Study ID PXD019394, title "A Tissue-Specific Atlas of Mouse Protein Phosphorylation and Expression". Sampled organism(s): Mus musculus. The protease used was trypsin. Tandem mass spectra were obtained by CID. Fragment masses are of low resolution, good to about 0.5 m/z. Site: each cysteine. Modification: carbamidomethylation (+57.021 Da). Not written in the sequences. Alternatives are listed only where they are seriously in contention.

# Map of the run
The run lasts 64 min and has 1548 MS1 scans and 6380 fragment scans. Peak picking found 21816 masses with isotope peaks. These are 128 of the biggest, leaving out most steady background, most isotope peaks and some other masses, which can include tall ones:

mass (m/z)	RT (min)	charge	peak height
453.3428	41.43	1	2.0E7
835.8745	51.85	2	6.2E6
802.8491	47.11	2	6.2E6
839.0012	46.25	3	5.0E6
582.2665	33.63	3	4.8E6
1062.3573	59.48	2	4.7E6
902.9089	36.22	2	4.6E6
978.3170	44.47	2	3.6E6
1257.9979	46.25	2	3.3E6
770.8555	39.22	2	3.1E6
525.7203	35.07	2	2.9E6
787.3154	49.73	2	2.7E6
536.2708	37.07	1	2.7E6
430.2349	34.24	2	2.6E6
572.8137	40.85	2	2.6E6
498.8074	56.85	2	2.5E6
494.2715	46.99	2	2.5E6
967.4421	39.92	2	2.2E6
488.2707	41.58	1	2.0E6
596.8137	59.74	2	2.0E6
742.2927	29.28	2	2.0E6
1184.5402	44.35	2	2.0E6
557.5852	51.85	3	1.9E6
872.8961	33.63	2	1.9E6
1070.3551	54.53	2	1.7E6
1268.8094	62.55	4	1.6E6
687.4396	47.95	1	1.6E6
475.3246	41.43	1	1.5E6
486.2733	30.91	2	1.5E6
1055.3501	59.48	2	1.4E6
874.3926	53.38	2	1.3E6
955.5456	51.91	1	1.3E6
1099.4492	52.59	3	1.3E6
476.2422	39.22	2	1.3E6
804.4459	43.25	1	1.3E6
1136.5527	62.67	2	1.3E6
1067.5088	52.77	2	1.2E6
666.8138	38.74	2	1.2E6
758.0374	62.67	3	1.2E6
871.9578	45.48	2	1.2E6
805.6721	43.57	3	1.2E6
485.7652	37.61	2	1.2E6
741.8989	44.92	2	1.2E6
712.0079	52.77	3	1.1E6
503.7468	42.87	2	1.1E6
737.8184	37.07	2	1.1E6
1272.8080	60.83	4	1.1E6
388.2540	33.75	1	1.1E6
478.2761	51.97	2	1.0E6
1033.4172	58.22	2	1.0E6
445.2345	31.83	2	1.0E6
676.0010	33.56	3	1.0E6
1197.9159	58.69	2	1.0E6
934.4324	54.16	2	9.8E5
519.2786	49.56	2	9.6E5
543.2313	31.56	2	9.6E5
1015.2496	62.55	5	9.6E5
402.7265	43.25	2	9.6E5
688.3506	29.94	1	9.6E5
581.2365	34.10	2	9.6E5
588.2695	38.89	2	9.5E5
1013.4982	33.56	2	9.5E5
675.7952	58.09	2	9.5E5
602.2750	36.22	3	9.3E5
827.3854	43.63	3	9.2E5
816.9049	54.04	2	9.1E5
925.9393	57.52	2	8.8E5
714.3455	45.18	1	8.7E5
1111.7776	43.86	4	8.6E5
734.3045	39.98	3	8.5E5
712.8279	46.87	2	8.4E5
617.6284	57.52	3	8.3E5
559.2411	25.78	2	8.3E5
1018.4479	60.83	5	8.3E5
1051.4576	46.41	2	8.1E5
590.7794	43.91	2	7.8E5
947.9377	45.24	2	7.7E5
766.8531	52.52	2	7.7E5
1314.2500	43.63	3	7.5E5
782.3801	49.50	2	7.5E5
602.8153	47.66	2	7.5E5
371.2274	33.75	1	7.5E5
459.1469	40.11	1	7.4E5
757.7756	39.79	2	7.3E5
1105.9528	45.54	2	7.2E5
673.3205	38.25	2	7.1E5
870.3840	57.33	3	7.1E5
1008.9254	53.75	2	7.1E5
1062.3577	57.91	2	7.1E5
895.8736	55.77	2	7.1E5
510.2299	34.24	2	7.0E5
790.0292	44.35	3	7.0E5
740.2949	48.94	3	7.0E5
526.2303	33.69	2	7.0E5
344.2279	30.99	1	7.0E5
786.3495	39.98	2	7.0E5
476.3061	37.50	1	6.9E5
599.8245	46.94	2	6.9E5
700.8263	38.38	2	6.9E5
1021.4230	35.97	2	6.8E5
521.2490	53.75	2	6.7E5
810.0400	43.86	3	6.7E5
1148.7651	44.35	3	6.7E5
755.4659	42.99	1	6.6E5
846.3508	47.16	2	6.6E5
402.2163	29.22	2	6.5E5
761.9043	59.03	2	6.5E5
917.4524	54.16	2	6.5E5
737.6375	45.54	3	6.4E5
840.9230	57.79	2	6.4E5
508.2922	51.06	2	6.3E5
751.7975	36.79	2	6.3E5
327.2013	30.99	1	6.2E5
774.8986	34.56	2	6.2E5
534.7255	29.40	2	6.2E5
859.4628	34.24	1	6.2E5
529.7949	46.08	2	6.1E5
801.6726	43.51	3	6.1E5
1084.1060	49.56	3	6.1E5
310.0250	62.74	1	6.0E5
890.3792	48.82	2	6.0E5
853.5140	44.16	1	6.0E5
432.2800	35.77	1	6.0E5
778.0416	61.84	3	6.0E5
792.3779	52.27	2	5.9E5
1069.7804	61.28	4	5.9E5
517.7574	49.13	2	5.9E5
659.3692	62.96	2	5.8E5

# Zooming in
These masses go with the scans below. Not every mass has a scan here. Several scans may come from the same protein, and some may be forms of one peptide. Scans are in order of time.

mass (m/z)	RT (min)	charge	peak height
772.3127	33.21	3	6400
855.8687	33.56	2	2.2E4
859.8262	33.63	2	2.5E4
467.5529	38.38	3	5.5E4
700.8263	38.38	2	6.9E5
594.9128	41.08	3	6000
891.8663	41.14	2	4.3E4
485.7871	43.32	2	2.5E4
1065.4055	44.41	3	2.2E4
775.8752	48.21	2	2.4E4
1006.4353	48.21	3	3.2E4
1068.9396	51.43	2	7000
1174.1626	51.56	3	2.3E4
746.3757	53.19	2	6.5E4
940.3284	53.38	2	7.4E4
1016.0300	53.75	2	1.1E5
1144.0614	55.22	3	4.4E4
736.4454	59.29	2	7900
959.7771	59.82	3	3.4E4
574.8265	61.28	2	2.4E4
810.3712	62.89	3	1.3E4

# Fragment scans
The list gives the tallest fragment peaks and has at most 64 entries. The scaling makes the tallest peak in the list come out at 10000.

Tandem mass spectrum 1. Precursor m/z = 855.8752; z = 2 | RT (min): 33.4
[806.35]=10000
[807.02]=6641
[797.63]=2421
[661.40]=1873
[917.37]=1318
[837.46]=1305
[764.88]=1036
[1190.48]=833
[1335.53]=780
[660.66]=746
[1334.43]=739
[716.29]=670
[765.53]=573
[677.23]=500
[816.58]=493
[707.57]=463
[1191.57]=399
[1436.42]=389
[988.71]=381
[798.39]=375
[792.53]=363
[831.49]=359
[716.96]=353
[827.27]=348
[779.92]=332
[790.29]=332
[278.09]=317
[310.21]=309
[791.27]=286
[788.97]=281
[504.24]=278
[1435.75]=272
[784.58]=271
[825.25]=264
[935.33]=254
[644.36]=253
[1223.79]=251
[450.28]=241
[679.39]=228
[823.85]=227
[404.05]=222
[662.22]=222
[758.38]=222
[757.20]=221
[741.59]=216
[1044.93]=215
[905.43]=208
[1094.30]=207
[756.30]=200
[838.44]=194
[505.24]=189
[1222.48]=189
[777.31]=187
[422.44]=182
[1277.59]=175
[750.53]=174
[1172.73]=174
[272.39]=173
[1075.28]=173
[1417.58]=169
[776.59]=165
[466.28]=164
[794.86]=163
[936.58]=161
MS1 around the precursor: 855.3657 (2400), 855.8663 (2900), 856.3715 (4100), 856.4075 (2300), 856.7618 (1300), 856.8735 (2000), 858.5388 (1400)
Likeliest peptide: T(+79.97)PPGSPSSELSAEDQK selected as M+1 - 90%
From: Spindle and centriole-associated protein 1 (Spice1, Q8C804)
Assignments: 677.23 y6, 790.29 y7, 1190.48 y11, 1334.43 y13, 716.29 y14++, 764.88 y15++, 278.09 b3-H3PO4, 935.33 b10-H3PO4, 1222.48 b13-H3PO4, 806.35 prec-H3PO4++

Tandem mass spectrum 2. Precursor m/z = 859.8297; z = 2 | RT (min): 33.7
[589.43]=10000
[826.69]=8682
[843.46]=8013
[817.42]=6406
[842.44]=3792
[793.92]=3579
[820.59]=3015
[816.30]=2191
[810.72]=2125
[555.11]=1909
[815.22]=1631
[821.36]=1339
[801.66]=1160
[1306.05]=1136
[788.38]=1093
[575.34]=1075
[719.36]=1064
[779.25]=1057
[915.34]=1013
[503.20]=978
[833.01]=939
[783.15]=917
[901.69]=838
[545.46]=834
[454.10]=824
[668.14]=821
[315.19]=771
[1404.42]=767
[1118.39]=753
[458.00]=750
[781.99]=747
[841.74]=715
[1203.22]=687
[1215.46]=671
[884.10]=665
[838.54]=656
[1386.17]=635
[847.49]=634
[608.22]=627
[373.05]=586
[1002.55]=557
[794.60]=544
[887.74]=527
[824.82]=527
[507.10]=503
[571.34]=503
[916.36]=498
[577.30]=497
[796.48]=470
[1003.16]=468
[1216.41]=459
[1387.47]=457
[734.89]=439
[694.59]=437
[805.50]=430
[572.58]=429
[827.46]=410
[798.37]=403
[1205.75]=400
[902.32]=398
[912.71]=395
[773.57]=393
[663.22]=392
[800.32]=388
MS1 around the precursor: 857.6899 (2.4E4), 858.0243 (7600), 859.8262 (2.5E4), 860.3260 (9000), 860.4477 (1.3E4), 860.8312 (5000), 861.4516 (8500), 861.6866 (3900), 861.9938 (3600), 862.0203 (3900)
Likeliest peptide: DSEGDT(+79.97)DSISEGMPAK - 65% or DSEGDTDS(+79.97)ISEGMPAK - 10% or DS(+79.97)EGDTDSISEGMPAK - 5%
From: Beta-gamma crystallin domain containing 3 (Crybg3, A0A338P6N4)
Assignments (first sequence): 315.19 y3, 503.20 y5, 719.36 y7, 1215.46 y11, 608.22 y11++, 800.32 b7, 1404.42 b13, 668.14 b6-NH3, 783.15 b7-NH3, 902.32 b9-H3PO4, 1118.39 b11-H3PO4, 810.72 prec-H3PO4++

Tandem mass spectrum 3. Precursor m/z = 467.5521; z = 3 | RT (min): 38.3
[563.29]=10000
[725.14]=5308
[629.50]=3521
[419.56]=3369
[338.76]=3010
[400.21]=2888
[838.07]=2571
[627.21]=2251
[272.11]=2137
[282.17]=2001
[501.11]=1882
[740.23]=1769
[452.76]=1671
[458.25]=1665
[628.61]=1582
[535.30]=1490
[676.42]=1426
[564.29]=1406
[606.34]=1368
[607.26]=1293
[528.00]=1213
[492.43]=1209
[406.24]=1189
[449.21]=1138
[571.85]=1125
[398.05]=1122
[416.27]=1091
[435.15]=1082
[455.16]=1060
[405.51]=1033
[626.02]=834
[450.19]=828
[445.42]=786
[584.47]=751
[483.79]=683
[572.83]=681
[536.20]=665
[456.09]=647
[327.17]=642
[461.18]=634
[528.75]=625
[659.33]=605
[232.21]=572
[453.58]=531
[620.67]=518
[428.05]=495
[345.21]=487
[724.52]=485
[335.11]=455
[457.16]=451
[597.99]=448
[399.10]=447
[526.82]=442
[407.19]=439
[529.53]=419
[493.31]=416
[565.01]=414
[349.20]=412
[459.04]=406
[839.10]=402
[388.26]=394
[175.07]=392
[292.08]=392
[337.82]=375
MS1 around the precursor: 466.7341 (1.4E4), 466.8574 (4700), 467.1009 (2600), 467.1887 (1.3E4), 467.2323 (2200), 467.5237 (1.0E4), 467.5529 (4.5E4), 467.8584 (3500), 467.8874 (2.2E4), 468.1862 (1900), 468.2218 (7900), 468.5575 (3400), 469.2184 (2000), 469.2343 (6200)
Likeliest peptide: IDS(+79.97)TEVIYQPR - 85% or IDST(+79.97)EVIYQPR - 10%
From: Serine/threonine-protein kinase STK11 (Stk11, Q9WTK7)
Assignments (first sequence): 175.07 y1, 272.11 y2, 400.21 y3, 563.29 y4, 282.17 y4++, 676.42 y5, 338.76 y5++, 388.26 y6++, 452.76 y7++, 626.02 b5, 725.14 b6, 419.56 b7++, 501.11 b8++, 627.21 b6-H3PO4, 492.43 b8-H2O++, 435.15 prec-H3PO4+++, 564.29 y4 isotope

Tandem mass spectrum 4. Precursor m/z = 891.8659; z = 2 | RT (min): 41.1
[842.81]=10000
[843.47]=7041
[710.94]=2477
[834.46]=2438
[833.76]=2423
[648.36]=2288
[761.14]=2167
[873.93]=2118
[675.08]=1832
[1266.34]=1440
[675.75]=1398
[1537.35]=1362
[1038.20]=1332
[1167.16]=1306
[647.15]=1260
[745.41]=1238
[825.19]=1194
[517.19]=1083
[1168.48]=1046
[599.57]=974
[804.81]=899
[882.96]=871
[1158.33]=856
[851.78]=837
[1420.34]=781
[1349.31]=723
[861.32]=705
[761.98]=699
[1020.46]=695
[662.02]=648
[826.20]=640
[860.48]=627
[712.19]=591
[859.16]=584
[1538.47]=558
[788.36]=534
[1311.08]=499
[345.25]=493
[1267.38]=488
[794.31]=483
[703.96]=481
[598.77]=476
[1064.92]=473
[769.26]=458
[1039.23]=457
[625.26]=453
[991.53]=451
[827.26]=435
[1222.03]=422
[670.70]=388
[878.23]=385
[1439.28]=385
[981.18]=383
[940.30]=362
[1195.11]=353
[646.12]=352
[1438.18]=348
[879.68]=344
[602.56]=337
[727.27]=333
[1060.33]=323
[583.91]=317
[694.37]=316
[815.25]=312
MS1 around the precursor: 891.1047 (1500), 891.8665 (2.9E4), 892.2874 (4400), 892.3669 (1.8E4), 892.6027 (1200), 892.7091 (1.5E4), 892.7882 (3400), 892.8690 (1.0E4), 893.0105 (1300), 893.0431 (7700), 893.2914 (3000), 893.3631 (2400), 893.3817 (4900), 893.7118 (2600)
Likeliest peptide: (+42.01)-SDQDHS(+79.97)MDEVTAVVK - 99%
From: Transcription factor Sp1 (Sp1, O89090)
Assignments: 345.25 y3, 517.19 y5, 745.41 y7, 860.48 y8, 991.53 y9, 1158.33 y10, 648.36 y11++, 1038.20 b8, 1167.16 b9, 1266.34 b10, 1537.35 b13, 727.27 y7-H2O, 1060.33 y10-H3PO4, 825.19 b7-H3PO4, 940.30 b8-H3PO4, 1349.31 b11-H2O, 1420.34 b12-H2O, 670.70 b12-H3PO4++, 842.81 prec-H3PO4++, 882.96 prec-H2O++, 826.20 b7-H3PO4 isotope, 1039.23 b8 isotope, 1267.38 b10 isotope

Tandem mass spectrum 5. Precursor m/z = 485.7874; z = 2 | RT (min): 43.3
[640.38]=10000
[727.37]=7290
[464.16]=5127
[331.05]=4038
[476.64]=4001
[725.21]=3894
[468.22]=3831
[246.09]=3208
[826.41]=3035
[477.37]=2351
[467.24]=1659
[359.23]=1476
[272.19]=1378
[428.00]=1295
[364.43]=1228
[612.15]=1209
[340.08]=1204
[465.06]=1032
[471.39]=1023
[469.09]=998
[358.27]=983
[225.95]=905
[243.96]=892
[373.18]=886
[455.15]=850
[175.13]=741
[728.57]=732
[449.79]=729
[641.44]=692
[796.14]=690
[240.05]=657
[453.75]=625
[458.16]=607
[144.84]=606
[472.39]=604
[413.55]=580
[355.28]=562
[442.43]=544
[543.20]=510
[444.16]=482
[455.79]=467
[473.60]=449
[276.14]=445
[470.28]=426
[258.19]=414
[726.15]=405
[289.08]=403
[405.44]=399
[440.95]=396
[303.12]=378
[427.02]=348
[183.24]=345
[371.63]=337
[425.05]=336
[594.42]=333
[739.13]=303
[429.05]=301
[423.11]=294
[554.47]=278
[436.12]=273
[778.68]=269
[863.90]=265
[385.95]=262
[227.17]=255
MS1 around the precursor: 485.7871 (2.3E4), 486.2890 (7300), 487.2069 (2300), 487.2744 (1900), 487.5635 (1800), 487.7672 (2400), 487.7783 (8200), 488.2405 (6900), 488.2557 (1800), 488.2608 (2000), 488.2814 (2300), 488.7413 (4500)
Likeliest peptide: (+43.01)-TVSPALIAR - 90%
From: Cullin-associated NEDD8-dissociated protein 1 (Cand1, Q6ZQ38)
Assignments: 175.13 y1, 246.09 y2, 359.23 y3, 543.20 y5, 272.19 y5++, 640.38 y6, 727.37 y7, 364.43 y7++, 826.41 y8, 144.84 b1, 243.96 b2, 331.05 b3, 428.00 b4, 612.15 b6, 725.21 b7, 455.15 y4-NH3, 225.95 b2-H2O, 303.12 a3, 476.64 prec-H2O++, 429.05 b4 isotope, 641.44 y6 isotope, 726.15 b7 isotope, 728.57 y7 isotope

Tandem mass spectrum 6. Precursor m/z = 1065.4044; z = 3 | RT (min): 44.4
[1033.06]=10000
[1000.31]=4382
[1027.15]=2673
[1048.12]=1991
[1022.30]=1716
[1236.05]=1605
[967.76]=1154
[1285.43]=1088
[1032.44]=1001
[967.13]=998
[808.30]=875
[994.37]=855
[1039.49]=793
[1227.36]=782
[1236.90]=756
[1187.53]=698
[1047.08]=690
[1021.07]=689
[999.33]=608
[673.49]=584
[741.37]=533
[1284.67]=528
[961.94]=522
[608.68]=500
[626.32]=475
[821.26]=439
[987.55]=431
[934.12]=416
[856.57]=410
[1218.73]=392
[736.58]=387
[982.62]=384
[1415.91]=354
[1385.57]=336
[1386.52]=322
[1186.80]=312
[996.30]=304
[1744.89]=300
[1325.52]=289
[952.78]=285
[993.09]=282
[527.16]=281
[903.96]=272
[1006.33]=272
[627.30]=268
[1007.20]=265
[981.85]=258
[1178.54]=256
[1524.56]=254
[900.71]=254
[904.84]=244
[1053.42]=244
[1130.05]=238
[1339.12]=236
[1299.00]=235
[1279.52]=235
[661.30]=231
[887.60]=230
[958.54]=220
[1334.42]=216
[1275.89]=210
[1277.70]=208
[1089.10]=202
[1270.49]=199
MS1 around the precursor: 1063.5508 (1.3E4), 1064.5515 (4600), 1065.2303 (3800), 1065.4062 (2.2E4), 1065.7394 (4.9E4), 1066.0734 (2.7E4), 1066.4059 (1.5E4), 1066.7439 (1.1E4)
Likeliest peptide: none found

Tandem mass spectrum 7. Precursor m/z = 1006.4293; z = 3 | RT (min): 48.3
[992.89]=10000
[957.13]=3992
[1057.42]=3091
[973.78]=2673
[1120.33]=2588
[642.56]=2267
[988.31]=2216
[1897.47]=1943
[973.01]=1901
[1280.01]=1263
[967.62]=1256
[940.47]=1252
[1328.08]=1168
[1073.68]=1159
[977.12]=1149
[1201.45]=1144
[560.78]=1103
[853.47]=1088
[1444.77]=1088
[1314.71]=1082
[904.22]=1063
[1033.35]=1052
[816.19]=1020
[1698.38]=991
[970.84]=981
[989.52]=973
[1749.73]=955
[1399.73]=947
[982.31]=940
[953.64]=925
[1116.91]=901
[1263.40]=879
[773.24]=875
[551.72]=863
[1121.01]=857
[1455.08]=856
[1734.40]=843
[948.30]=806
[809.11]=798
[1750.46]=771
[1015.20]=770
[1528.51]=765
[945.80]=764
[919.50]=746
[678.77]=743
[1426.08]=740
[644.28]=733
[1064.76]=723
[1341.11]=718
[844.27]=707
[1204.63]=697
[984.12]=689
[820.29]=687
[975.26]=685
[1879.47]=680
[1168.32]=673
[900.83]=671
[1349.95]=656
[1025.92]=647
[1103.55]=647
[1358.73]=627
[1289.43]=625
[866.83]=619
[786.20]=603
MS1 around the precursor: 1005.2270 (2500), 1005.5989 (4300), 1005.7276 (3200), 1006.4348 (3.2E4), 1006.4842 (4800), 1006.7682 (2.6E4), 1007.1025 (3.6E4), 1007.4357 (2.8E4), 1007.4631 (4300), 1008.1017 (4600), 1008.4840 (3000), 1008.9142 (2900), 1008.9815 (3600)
Likeliest peptide: TISIDENMEPSPTGDFYPSPNS(+79.97)PAAGSR - 65% or TISIDENMEPSPTGDFYPS(+79.97)PNSPAAGSR - 20% or TISIDENMEPSPTGDFYPSPNSPAAGS(+79.97)R - 5%
From: Nuclear factor 1 B-type (Nfib, P97863)
Assignments (first sequence): 1120.33 y11, 560.78 y11++, 900.83 y17++, 992.89 y19++, 1057.42 y20++, 1358.73 y25++, 904.22 b8, 1033.35 b9, 1734.40 b16, 1897.47 b17, 1528.51 y14-NH3, 1015.20 b9-H2O, 940.47 b17-H2O++, 1341.11 b25-H2O++, 773.24 b7 or y14++, 1314.71 b24++ or b12, 973.78 prec-H3PO4+++

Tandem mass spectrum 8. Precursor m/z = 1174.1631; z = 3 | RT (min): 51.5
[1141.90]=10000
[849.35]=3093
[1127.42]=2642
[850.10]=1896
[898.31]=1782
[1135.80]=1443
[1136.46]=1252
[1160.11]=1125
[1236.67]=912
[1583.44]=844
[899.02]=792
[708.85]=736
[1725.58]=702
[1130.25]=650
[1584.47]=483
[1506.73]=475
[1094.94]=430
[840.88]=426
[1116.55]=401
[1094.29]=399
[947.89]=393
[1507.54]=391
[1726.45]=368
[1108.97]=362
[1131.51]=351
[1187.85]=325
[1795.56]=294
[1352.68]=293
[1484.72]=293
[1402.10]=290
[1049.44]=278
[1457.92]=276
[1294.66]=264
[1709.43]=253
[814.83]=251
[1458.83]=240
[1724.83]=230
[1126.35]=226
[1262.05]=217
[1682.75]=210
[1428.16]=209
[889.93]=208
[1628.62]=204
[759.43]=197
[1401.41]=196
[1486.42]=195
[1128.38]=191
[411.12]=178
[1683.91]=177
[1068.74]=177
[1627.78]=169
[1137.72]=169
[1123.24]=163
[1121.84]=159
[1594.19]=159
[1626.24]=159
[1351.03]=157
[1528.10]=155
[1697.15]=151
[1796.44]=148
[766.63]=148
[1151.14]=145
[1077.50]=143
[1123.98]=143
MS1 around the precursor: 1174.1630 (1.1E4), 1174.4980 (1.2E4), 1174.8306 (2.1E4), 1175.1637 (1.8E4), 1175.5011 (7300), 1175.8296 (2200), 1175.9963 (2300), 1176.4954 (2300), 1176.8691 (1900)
Likeliest peptide: YTLTS(+79.97)TSDASGAEARPDACEKDFGAWPLS(+79.97)TR - 10% or YTLTSTS(+79.97)DASGAEARPDACEKDFGAWPLS(+79.97)TR - 10% or YTLT(+79.97)STSDASGAEARPDACEKDFGAWPLS(+79.97)TR - 5% or YTLTS(+79.97)TSDASGAEARPDACEKDFGAWPLST(+79.97)R - 5%
From: Uncharacterized protein (Gm10545, Q3UTM7), if the peptide is right
Assignments (first sequence): 1131.51 y10-H3PO4, 1130.25 y20-H3PO4++, 1136.46 a11, 1141.90 prec-H3PO4+++

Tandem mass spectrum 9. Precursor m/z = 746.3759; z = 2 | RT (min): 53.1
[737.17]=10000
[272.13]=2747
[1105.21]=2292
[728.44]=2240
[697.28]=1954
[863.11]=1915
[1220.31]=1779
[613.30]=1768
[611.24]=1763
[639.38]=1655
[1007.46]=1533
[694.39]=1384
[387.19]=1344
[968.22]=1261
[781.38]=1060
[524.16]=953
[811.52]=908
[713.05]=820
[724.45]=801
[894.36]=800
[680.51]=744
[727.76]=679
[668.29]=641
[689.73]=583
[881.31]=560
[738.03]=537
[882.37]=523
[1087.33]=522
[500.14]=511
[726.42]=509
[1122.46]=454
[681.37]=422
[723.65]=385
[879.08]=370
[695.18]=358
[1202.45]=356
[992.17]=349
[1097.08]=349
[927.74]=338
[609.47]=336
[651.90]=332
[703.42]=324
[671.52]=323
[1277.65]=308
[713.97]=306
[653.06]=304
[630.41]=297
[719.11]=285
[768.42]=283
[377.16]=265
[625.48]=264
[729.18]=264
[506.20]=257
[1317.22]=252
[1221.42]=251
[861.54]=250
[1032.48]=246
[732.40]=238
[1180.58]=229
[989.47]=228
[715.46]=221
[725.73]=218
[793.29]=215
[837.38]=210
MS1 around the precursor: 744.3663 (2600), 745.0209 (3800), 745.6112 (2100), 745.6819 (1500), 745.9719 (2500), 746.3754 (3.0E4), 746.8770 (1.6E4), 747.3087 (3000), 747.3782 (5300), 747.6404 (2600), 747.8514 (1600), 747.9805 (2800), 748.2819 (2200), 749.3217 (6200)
Likeliest peptide: S(+79.97)PTSAELLLIDPR - 80% or SPT(+79.97)SAELLLIDPR - 15%
From: Solute carrier organic anion transporter family member 6C1 (Slco6c1, Q8C0X7)
Assignments (first sequence): 272.13 y2, 387.19 y3, 500.14 y4, 613.30 y5, 726.42 y6, 524.16 b5, 506.20 b5-H2O, 668.29 b7-H3PO4, 781.38 b8-H3PO4, 894.36 b9-H3PO4, 1007.46 b10-H3PO4, 1122.46 b11-H3PO4, 1202.45 b11-H2O, 697.28 prec-H3PO4++, 737.17 prec-H2O++

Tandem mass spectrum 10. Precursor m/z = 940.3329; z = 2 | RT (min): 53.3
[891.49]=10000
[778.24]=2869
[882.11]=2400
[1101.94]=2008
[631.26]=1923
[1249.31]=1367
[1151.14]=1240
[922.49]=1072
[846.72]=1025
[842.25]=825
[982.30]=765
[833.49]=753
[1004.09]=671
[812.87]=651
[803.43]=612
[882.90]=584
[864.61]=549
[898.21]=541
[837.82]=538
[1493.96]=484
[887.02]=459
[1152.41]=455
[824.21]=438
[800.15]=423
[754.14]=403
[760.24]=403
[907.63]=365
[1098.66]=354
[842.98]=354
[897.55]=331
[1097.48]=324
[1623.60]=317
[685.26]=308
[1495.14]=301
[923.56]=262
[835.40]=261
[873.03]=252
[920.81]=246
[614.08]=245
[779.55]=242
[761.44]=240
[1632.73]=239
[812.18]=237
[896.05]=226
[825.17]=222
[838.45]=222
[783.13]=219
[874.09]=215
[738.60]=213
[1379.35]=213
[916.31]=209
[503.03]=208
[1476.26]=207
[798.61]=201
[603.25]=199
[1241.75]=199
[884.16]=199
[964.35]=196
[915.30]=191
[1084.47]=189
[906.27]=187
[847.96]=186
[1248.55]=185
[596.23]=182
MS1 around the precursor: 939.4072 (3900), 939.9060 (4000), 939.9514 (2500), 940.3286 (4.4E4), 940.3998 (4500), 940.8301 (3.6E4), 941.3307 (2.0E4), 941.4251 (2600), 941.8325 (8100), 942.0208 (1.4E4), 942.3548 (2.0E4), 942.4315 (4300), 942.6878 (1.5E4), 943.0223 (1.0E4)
Likeliest peptide: KCQTLFGFDS(+79.97)DDES(+79.97)A - 90%
From: Zinc finger protein 654 (Znf654, Q9DAU9)
Assignments: 783.13 y6, 898.21 y7, 1101.94 y9, 1249.31 y10, 631.26 b5, 778.24 b6, 835.40 b7, 982.30 b8, 1097.48 b9, 1379.35 b11, 1623.60 b13, 685.26 y6-H3PO4, 800.15 y7-H3PO4, 1004.09 y9-H3PO4, 1151.14 y10-H3PO4, 614.08 b5-NH3, 760.24 b6-H2O, 964.35 b8-H2O, 846.72 b14-H3PO4++, 891.49 prec-H3PO4++

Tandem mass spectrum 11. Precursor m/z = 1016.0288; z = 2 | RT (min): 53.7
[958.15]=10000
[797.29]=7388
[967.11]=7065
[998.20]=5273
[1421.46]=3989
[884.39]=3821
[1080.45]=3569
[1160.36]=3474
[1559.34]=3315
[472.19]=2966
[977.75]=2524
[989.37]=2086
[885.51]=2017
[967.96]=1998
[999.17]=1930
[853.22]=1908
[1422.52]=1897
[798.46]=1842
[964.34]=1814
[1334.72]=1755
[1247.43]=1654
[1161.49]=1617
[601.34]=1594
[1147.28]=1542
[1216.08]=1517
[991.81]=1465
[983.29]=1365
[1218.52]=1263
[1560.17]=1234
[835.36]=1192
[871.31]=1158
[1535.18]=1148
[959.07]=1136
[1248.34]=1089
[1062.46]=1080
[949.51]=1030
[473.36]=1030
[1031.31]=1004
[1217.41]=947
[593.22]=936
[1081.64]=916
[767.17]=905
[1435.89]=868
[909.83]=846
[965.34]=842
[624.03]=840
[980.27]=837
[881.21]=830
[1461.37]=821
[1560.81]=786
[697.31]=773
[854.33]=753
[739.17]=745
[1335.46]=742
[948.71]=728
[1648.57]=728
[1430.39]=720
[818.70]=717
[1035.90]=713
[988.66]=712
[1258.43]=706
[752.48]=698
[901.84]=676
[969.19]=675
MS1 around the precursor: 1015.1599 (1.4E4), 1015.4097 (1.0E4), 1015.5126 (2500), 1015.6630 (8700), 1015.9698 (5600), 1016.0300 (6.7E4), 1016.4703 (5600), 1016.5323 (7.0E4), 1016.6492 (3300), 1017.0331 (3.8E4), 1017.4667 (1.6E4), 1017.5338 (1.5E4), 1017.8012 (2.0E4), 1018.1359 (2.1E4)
Likeliest peptide: LVGLNLSSS(+79.97)PVSPVESPLR - 70% or LVGLNLSSSPVS(+79.97)PVESPLR - 30%
From: Spindle and centriole-associated protein 1 (Spice1, Q8C804)
Assignments (first sequence): 472.19 y4, 601.34 y5, 797.29 y7, 884.39 y8, 983.29 y9, 1080.45 y10, 1247.43 y11, 1334.72 y12, 1421.46 y13, 1648.57 y15, 881.21 y16++, 909.83 y17++, 697.31 b7, 1147.28 b11, 1430.39 b14, 1559.34 b15, 1062.46 y10-H2O, 593.22 b6-NH3, 767.17 b8-NH3, 853.22 b9-H3PO4, 1031.31 b10-NH3, 1217.41 b12-NH3, 967.11 prec-H3PO4++, 473.36 y4 isotope, 798.46 y7 isotope, 854.33 b9-H3PO4 isotope, 885.51 y8 isotope, 1081.64 y10 isotope, 1248.34 y11 isotope, 1422.52 y13 isotope, 1560.17 b15 isotope

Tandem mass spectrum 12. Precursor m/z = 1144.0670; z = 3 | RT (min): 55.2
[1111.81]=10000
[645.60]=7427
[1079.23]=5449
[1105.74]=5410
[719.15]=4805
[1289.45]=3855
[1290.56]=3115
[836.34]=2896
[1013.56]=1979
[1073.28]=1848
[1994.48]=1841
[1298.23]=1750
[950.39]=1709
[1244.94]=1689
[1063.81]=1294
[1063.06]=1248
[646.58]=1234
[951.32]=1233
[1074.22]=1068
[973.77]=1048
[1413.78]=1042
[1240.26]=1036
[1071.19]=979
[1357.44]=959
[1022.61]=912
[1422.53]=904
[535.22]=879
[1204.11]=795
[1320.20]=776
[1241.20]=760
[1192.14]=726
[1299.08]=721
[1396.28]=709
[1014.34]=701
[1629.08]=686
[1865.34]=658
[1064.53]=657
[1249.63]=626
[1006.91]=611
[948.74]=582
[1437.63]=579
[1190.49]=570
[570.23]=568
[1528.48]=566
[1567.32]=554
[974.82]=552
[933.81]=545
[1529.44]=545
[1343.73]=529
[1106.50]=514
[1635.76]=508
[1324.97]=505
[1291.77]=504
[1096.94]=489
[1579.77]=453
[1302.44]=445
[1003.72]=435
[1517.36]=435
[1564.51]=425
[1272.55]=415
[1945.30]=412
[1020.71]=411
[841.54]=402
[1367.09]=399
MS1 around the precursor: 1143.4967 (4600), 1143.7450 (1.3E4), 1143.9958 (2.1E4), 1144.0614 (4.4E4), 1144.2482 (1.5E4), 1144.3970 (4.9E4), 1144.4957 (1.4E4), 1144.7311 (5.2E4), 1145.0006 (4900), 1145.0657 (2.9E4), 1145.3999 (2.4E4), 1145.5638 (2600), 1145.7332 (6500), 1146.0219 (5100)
Likeliest peptide: WTS(+79.97)DEEDKS(+79.97)S(+79.97)DDDDEFPELNGPFCAER - 30% or WT(+79.97)S(+79.97)DEEDKSS(+79.97)DDDDEFPELNGPFCAER - 20% or WT(+79.97)SDEEDKS(+79.97)S(+79.97)DDDDEFPELNGPFCAER - 20% or WT(+79.97)S(+79.97)DEEDKS(+79.97)SDDDDEFPELNGPFCAER - 15%
From: Leucine-rich repeat-containing protein 46 (Lrrc46, Q9DAP0)
Assignments (first sequence): 535.22 y4, 836.34 y7, 950.39 y8, 1289.45 y11, 645.60 y11++, 719.15 y12++, 1013.56 y17++, 1096.94 y18++, 1244.94 y20++, 570.23 b4, 1865.34 b14, 1994.48 b15, 1298.23 b20++, 1528.48 b24++, 1272.55 y11-NH3, 1357.44 y22-H2O++, 948.74 b15-H3PO4++, 1022.61 b16-H3PO4++, 1192.14 b19-H3PO4++, 1579.77 b26-H3PO4++, 1111.81 prec-H3PO4+++, 951.32 y8 isotope, 1290.56 y11 isotope

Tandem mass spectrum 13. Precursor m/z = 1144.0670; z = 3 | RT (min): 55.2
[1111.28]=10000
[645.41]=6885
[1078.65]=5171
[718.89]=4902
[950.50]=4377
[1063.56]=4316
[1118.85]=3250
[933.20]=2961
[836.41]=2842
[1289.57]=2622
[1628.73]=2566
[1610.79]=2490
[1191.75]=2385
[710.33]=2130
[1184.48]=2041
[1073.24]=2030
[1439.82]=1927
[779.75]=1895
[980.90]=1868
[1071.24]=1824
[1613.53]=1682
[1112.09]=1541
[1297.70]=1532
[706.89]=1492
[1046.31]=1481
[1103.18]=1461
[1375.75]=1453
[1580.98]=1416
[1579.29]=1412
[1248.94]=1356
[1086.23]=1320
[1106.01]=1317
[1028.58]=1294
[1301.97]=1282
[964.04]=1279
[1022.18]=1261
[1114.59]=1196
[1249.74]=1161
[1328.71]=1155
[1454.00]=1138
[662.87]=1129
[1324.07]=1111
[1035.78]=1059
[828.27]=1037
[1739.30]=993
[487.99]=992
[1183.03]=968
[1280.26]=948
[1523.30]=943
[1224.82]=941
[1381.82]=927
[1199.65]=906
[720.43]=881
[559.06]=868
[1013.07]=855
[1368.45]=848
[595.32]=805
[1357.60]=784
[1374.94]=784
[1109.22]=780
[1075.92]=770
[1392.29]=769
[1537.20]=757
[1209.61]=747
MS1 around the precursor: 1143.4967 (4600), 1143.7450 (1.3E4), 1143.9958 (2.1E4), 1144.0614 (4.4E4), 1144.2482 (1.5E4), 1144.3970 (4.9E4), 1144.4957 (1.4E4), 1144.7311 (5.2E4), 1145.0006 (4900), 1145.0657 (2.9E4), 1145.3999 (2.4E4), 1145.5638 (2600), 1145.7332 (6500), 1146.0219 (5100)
Likeliest peptide: WTS(+79.97)DEEDKS(+79.97)S(+79.97)DDDDEFPELNGPFCAER - 55% or WT(+79.97)SDEEDKS(+79.97)S(+79.97)DDDDEFPELNGPFCAER - 20% or WT(+79.97)S(+79.97)DEEDKS(+79.97)SDDDDEFPELNGPFCAER - 5%
From: Leucine-rich repeat-containing protein 46 (Lrrc46, Q9DAP0)
Assignments (first sequence): 836.41 y7, 950.50 y8, 1063.56 y9, 1289.57 y11, 645.41 y11++, 718.89 y12++, 1301.97 y21++, 828.27 b6, 933.20 b14++, 1184.48 b18++, 1374.94 b22++, 1628.73 b26++, 1357.60 y22-H2O++, 1523.30 y25-H3PO4++, 1248.94 b20-H3PO4++, 1439.82 y24-H3PO4++ or b23-H2O++

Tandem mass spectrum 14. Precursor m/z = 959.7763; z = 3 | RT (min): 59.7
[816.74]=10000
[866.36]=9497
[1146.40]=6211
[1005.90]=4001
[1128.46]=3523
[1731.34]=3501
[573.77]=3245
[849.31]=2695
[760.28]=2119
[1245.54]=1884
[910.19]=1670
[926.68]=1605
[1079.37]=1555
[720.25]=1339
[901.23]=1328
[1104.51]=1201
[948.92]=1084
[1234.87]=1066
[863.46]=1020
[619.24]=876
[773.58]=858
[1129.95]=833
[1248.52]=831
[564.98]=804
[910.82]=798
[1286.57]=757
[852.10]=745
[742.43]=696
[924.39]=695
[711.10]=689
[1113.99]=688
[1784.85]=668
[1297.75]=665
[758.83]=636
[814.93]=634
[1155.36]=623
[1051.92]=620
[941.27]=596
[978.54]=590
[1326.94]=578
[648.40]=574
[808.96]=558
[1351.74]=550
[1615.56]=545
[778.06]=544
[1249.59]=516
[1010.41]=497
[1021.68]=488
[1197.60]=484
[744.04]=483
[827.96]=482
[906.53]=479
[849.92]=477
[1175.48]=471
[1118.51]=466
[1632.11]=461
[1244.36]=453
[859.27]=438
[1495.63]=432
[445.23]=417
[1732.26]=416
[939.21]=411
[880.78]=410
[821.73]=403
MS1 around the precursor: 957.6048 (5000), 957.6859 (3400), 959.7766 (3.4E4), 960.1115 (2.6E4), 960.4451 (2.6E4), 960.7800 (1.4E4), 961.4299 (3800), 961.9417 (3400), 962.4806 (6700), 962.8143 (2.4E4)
Likeliest peptide: ASS(+79.97)PCQEFEQFQIVPTVETPYLAR - 70% or AS(+79.97)SPCQEFEQFQIVPTVETPYLAR - 20%
From: Kinesin-like protein KIF1B (Kif1b, Q60575)
Assignments (first sequence): 619.24 y5, 720.25 y6, 849.31 y7, 1146.40 y10, 573.77 y10++, 1245.54 y11, 744.04 y13++, 711.10 b6, 1244.36 b10, 760.28 b12++, 816.74 b13++, 866.36 b14++, 1079.37 b18++, 1129.95 b19++, 1128.46 y10-H2O, 1010.41 y17-H2O++, 564.98 b5-H2O, 1005.90 b17-H2O++, 926.68 prec-H3PO4+++

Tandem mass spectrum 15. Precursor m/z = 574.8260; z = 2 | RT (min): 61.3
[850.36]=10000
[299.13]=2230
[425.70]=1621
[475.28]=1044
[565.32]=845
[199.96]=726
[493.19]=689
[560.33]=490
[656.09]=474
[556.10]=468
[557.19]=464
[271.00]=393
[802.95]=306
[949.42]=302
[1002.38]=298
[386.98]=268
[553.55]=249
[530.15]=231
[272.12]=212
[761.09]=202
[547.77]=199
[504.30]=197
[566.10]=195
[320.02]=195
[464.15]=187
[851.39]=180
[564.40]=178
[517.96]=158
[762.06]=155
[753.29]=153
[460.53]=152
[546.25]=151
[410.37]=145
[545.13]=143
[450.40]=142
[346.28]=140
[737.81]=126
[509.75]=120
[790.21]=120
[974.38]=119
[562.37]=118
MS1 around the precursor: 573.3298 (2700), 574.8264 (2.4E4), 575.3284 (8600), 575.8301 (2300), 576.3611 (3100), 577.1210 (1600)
Likeliest peptide: (+43.01)-GVVPFIFQAK - 75%
From: Collagen alpha-3(VI) chain (Col6a3, E9PWQ3), if the peptide is right
Assignments: 493.19 y4, 850.36 y7, 425.70 y7++, 949.42 y8, 475.28 y8++, 199.96 b2, 299.13 b3, 1002.38 b9, 271.00 a3, 565.32 prec-H2O++, 851.39 y7 isotope

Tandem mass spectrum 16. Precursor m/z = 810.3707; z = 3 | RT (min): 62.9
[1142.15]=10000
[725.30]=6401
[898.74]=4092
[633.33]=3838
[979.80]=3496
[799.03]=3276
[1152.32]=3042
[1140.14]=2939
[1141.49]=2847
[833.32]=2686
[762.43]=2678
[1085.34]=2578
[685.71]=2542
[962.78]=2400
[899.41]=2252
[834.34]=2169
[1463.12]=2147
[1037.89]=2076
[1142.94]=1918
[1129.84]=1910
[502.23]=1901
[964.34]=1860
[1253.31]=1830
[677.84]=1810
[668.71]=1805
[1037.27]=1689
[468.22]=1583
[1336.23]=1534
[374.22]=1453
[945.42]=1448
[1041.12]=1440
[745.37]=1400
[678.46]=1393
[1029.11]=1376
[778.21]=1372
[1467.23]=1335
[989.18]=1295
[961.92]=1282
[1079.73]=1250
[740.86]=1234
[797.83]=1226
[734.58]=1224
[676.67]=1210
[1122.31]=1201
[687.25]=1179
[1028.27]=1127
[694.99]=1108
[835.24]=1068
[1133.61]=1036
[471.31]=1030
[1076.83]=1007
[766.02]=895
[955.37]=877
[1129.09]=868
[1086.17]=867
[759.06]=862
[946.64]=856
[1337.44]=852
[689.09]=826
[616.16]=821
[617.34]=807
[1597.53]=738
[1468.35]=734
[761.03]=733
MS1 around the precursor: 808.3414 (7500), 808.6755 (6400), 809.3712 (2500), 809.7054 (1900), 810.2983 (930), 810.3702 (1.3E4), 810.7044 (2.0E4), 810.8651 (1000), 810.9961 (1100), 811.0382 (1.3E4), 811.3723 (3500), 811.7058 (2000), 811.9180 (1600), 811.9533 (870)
Likeliest peptide: AGGDSTPPDY(+79.97)VLTLEAEMQNLK - 80% or AGGDST(+79.97)PPDYVLTLEAEMQNLK - 10% or AGGDS(+79.97)TPPDYVLTLEAEMQNLK - 5%
From: Coiled-coil domain-containing protein 57 (Ccdc57, Q6PHN1)
Assignments (first sequence): 374.22 y3, 502.23 y4, 633.33 y5, 762.43 y6, 833.32 y7, 694.99 y12++, 1041.12 b10, 1253.31 b12, 677.84 b13++, 734.58 b14++, 799.03 b15++, 898.74 b17++, 964.34 b18++, 1028.27 b19++, 1085.34 b20++, 1142.15 b21++, 616.16 y5-NH3, 745.37 y6-NH3, 945.42 y8-NH3, 668.71 b13-H2O++, 725.30 b14-H2O++, 955.37 b18-H2O++, 1122.31 y19++ or b11-H2O

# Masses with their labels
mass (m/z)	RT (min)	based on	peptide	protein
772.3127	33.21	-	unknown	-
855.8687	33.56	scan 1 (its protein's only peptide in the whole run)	T(+79.97)PPGSPSSELSAEDQK selected as M+1	Spice1 (rests on one peptide)
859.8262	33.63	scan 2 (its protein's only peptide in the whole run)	DSEGDT(+79.97)DSISEGMPAK (site uncertain)	Crybg3 (rests on one peptide)
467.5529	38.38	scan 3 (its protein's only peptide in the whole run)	IDS(+79.97)TEVIYQPR (site uncertain)	Stk11 (rests on one peptide)
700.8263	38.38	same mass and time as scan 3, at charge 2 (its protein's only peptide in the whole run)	IDS(+79.97)TEVIYQPR (site uncertain)	Stk11 (rests on one peptide)
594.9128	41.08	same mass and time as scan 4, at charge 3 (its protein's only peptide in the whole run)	(+42.01)-SDQDHS(+79.97)MDEVTAVVK	Sp1 (rests on one peptide)
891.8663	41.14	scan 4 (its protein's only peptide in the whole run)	(+42.01)-SDQDHS(+79.97)MDEVTAVVK	Sp1 (rests on one peptide)
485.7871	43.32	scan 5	(+43.01)-TVSPALIAR	Cand1
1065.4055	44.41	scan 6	unknown	-
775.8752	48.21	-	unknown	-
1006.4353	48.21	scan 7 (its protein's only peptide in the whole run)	TISIDENMEPSPTGDFYPSPNS(+79.97)PAAGSR (site uncertain)	Nfib (rests on one peptide)
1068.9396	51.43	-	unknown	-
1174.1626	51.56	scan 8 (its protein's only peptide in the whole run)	YTLTS(+79.97)TSDASGAEARPDACEKDFGAWPLS(+79.97)TR (only a guess)	Uncharacterized protein (Q3UTM7), if the peptide is right (rests on one peptide)
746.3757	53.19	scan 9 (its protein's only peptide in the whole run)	S(+79.97)PTSAELLLIDPR (site uncertain)	Slco6c1 (rests on one peptide)
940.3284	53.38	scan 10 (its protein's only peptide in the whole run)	KCQTLFGFDS(+79.97)DDES(+79.97)A	Znf654 (rests on one peptide)
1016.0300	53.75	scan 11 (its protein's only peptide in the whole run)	LVGLNLSSS(+79.97)PVSPVESPLR (site uncertain)	Spice1 (rests on one peptide)
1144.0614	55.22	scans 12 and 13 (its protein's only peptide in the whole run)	WTS(+79.97)DEEDKS(+79.97)S(+79.97)DDDDEFPELNGPFCAER (site uncertain)	Lrrc46 (rests on one peptide)
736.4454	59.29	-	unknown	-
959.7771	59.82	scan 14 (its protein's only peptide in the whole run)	ASS(+79.97)PCQEFEQFQIVPTVETPYLAR (site uncertain)	Kif1b (rests on one peptide)
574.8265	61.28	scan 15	(+43.01)-GVVPFIFQAK (uncertain)	Col6a3, if the peptide is right
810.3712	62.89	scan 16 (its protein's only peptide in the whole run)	AGGDSTPPDY(+79.97)VLTLEAEMQNLK (site uncertain)	Ccdc57 (rests on one peptide)

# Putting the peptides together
- Scans 1 and 11: 2 peptides of Spindle and centriole-associated protein 1 (Spice1, Q8C804). These scans cover residues 236-251 and 758-776 of its 860 residues.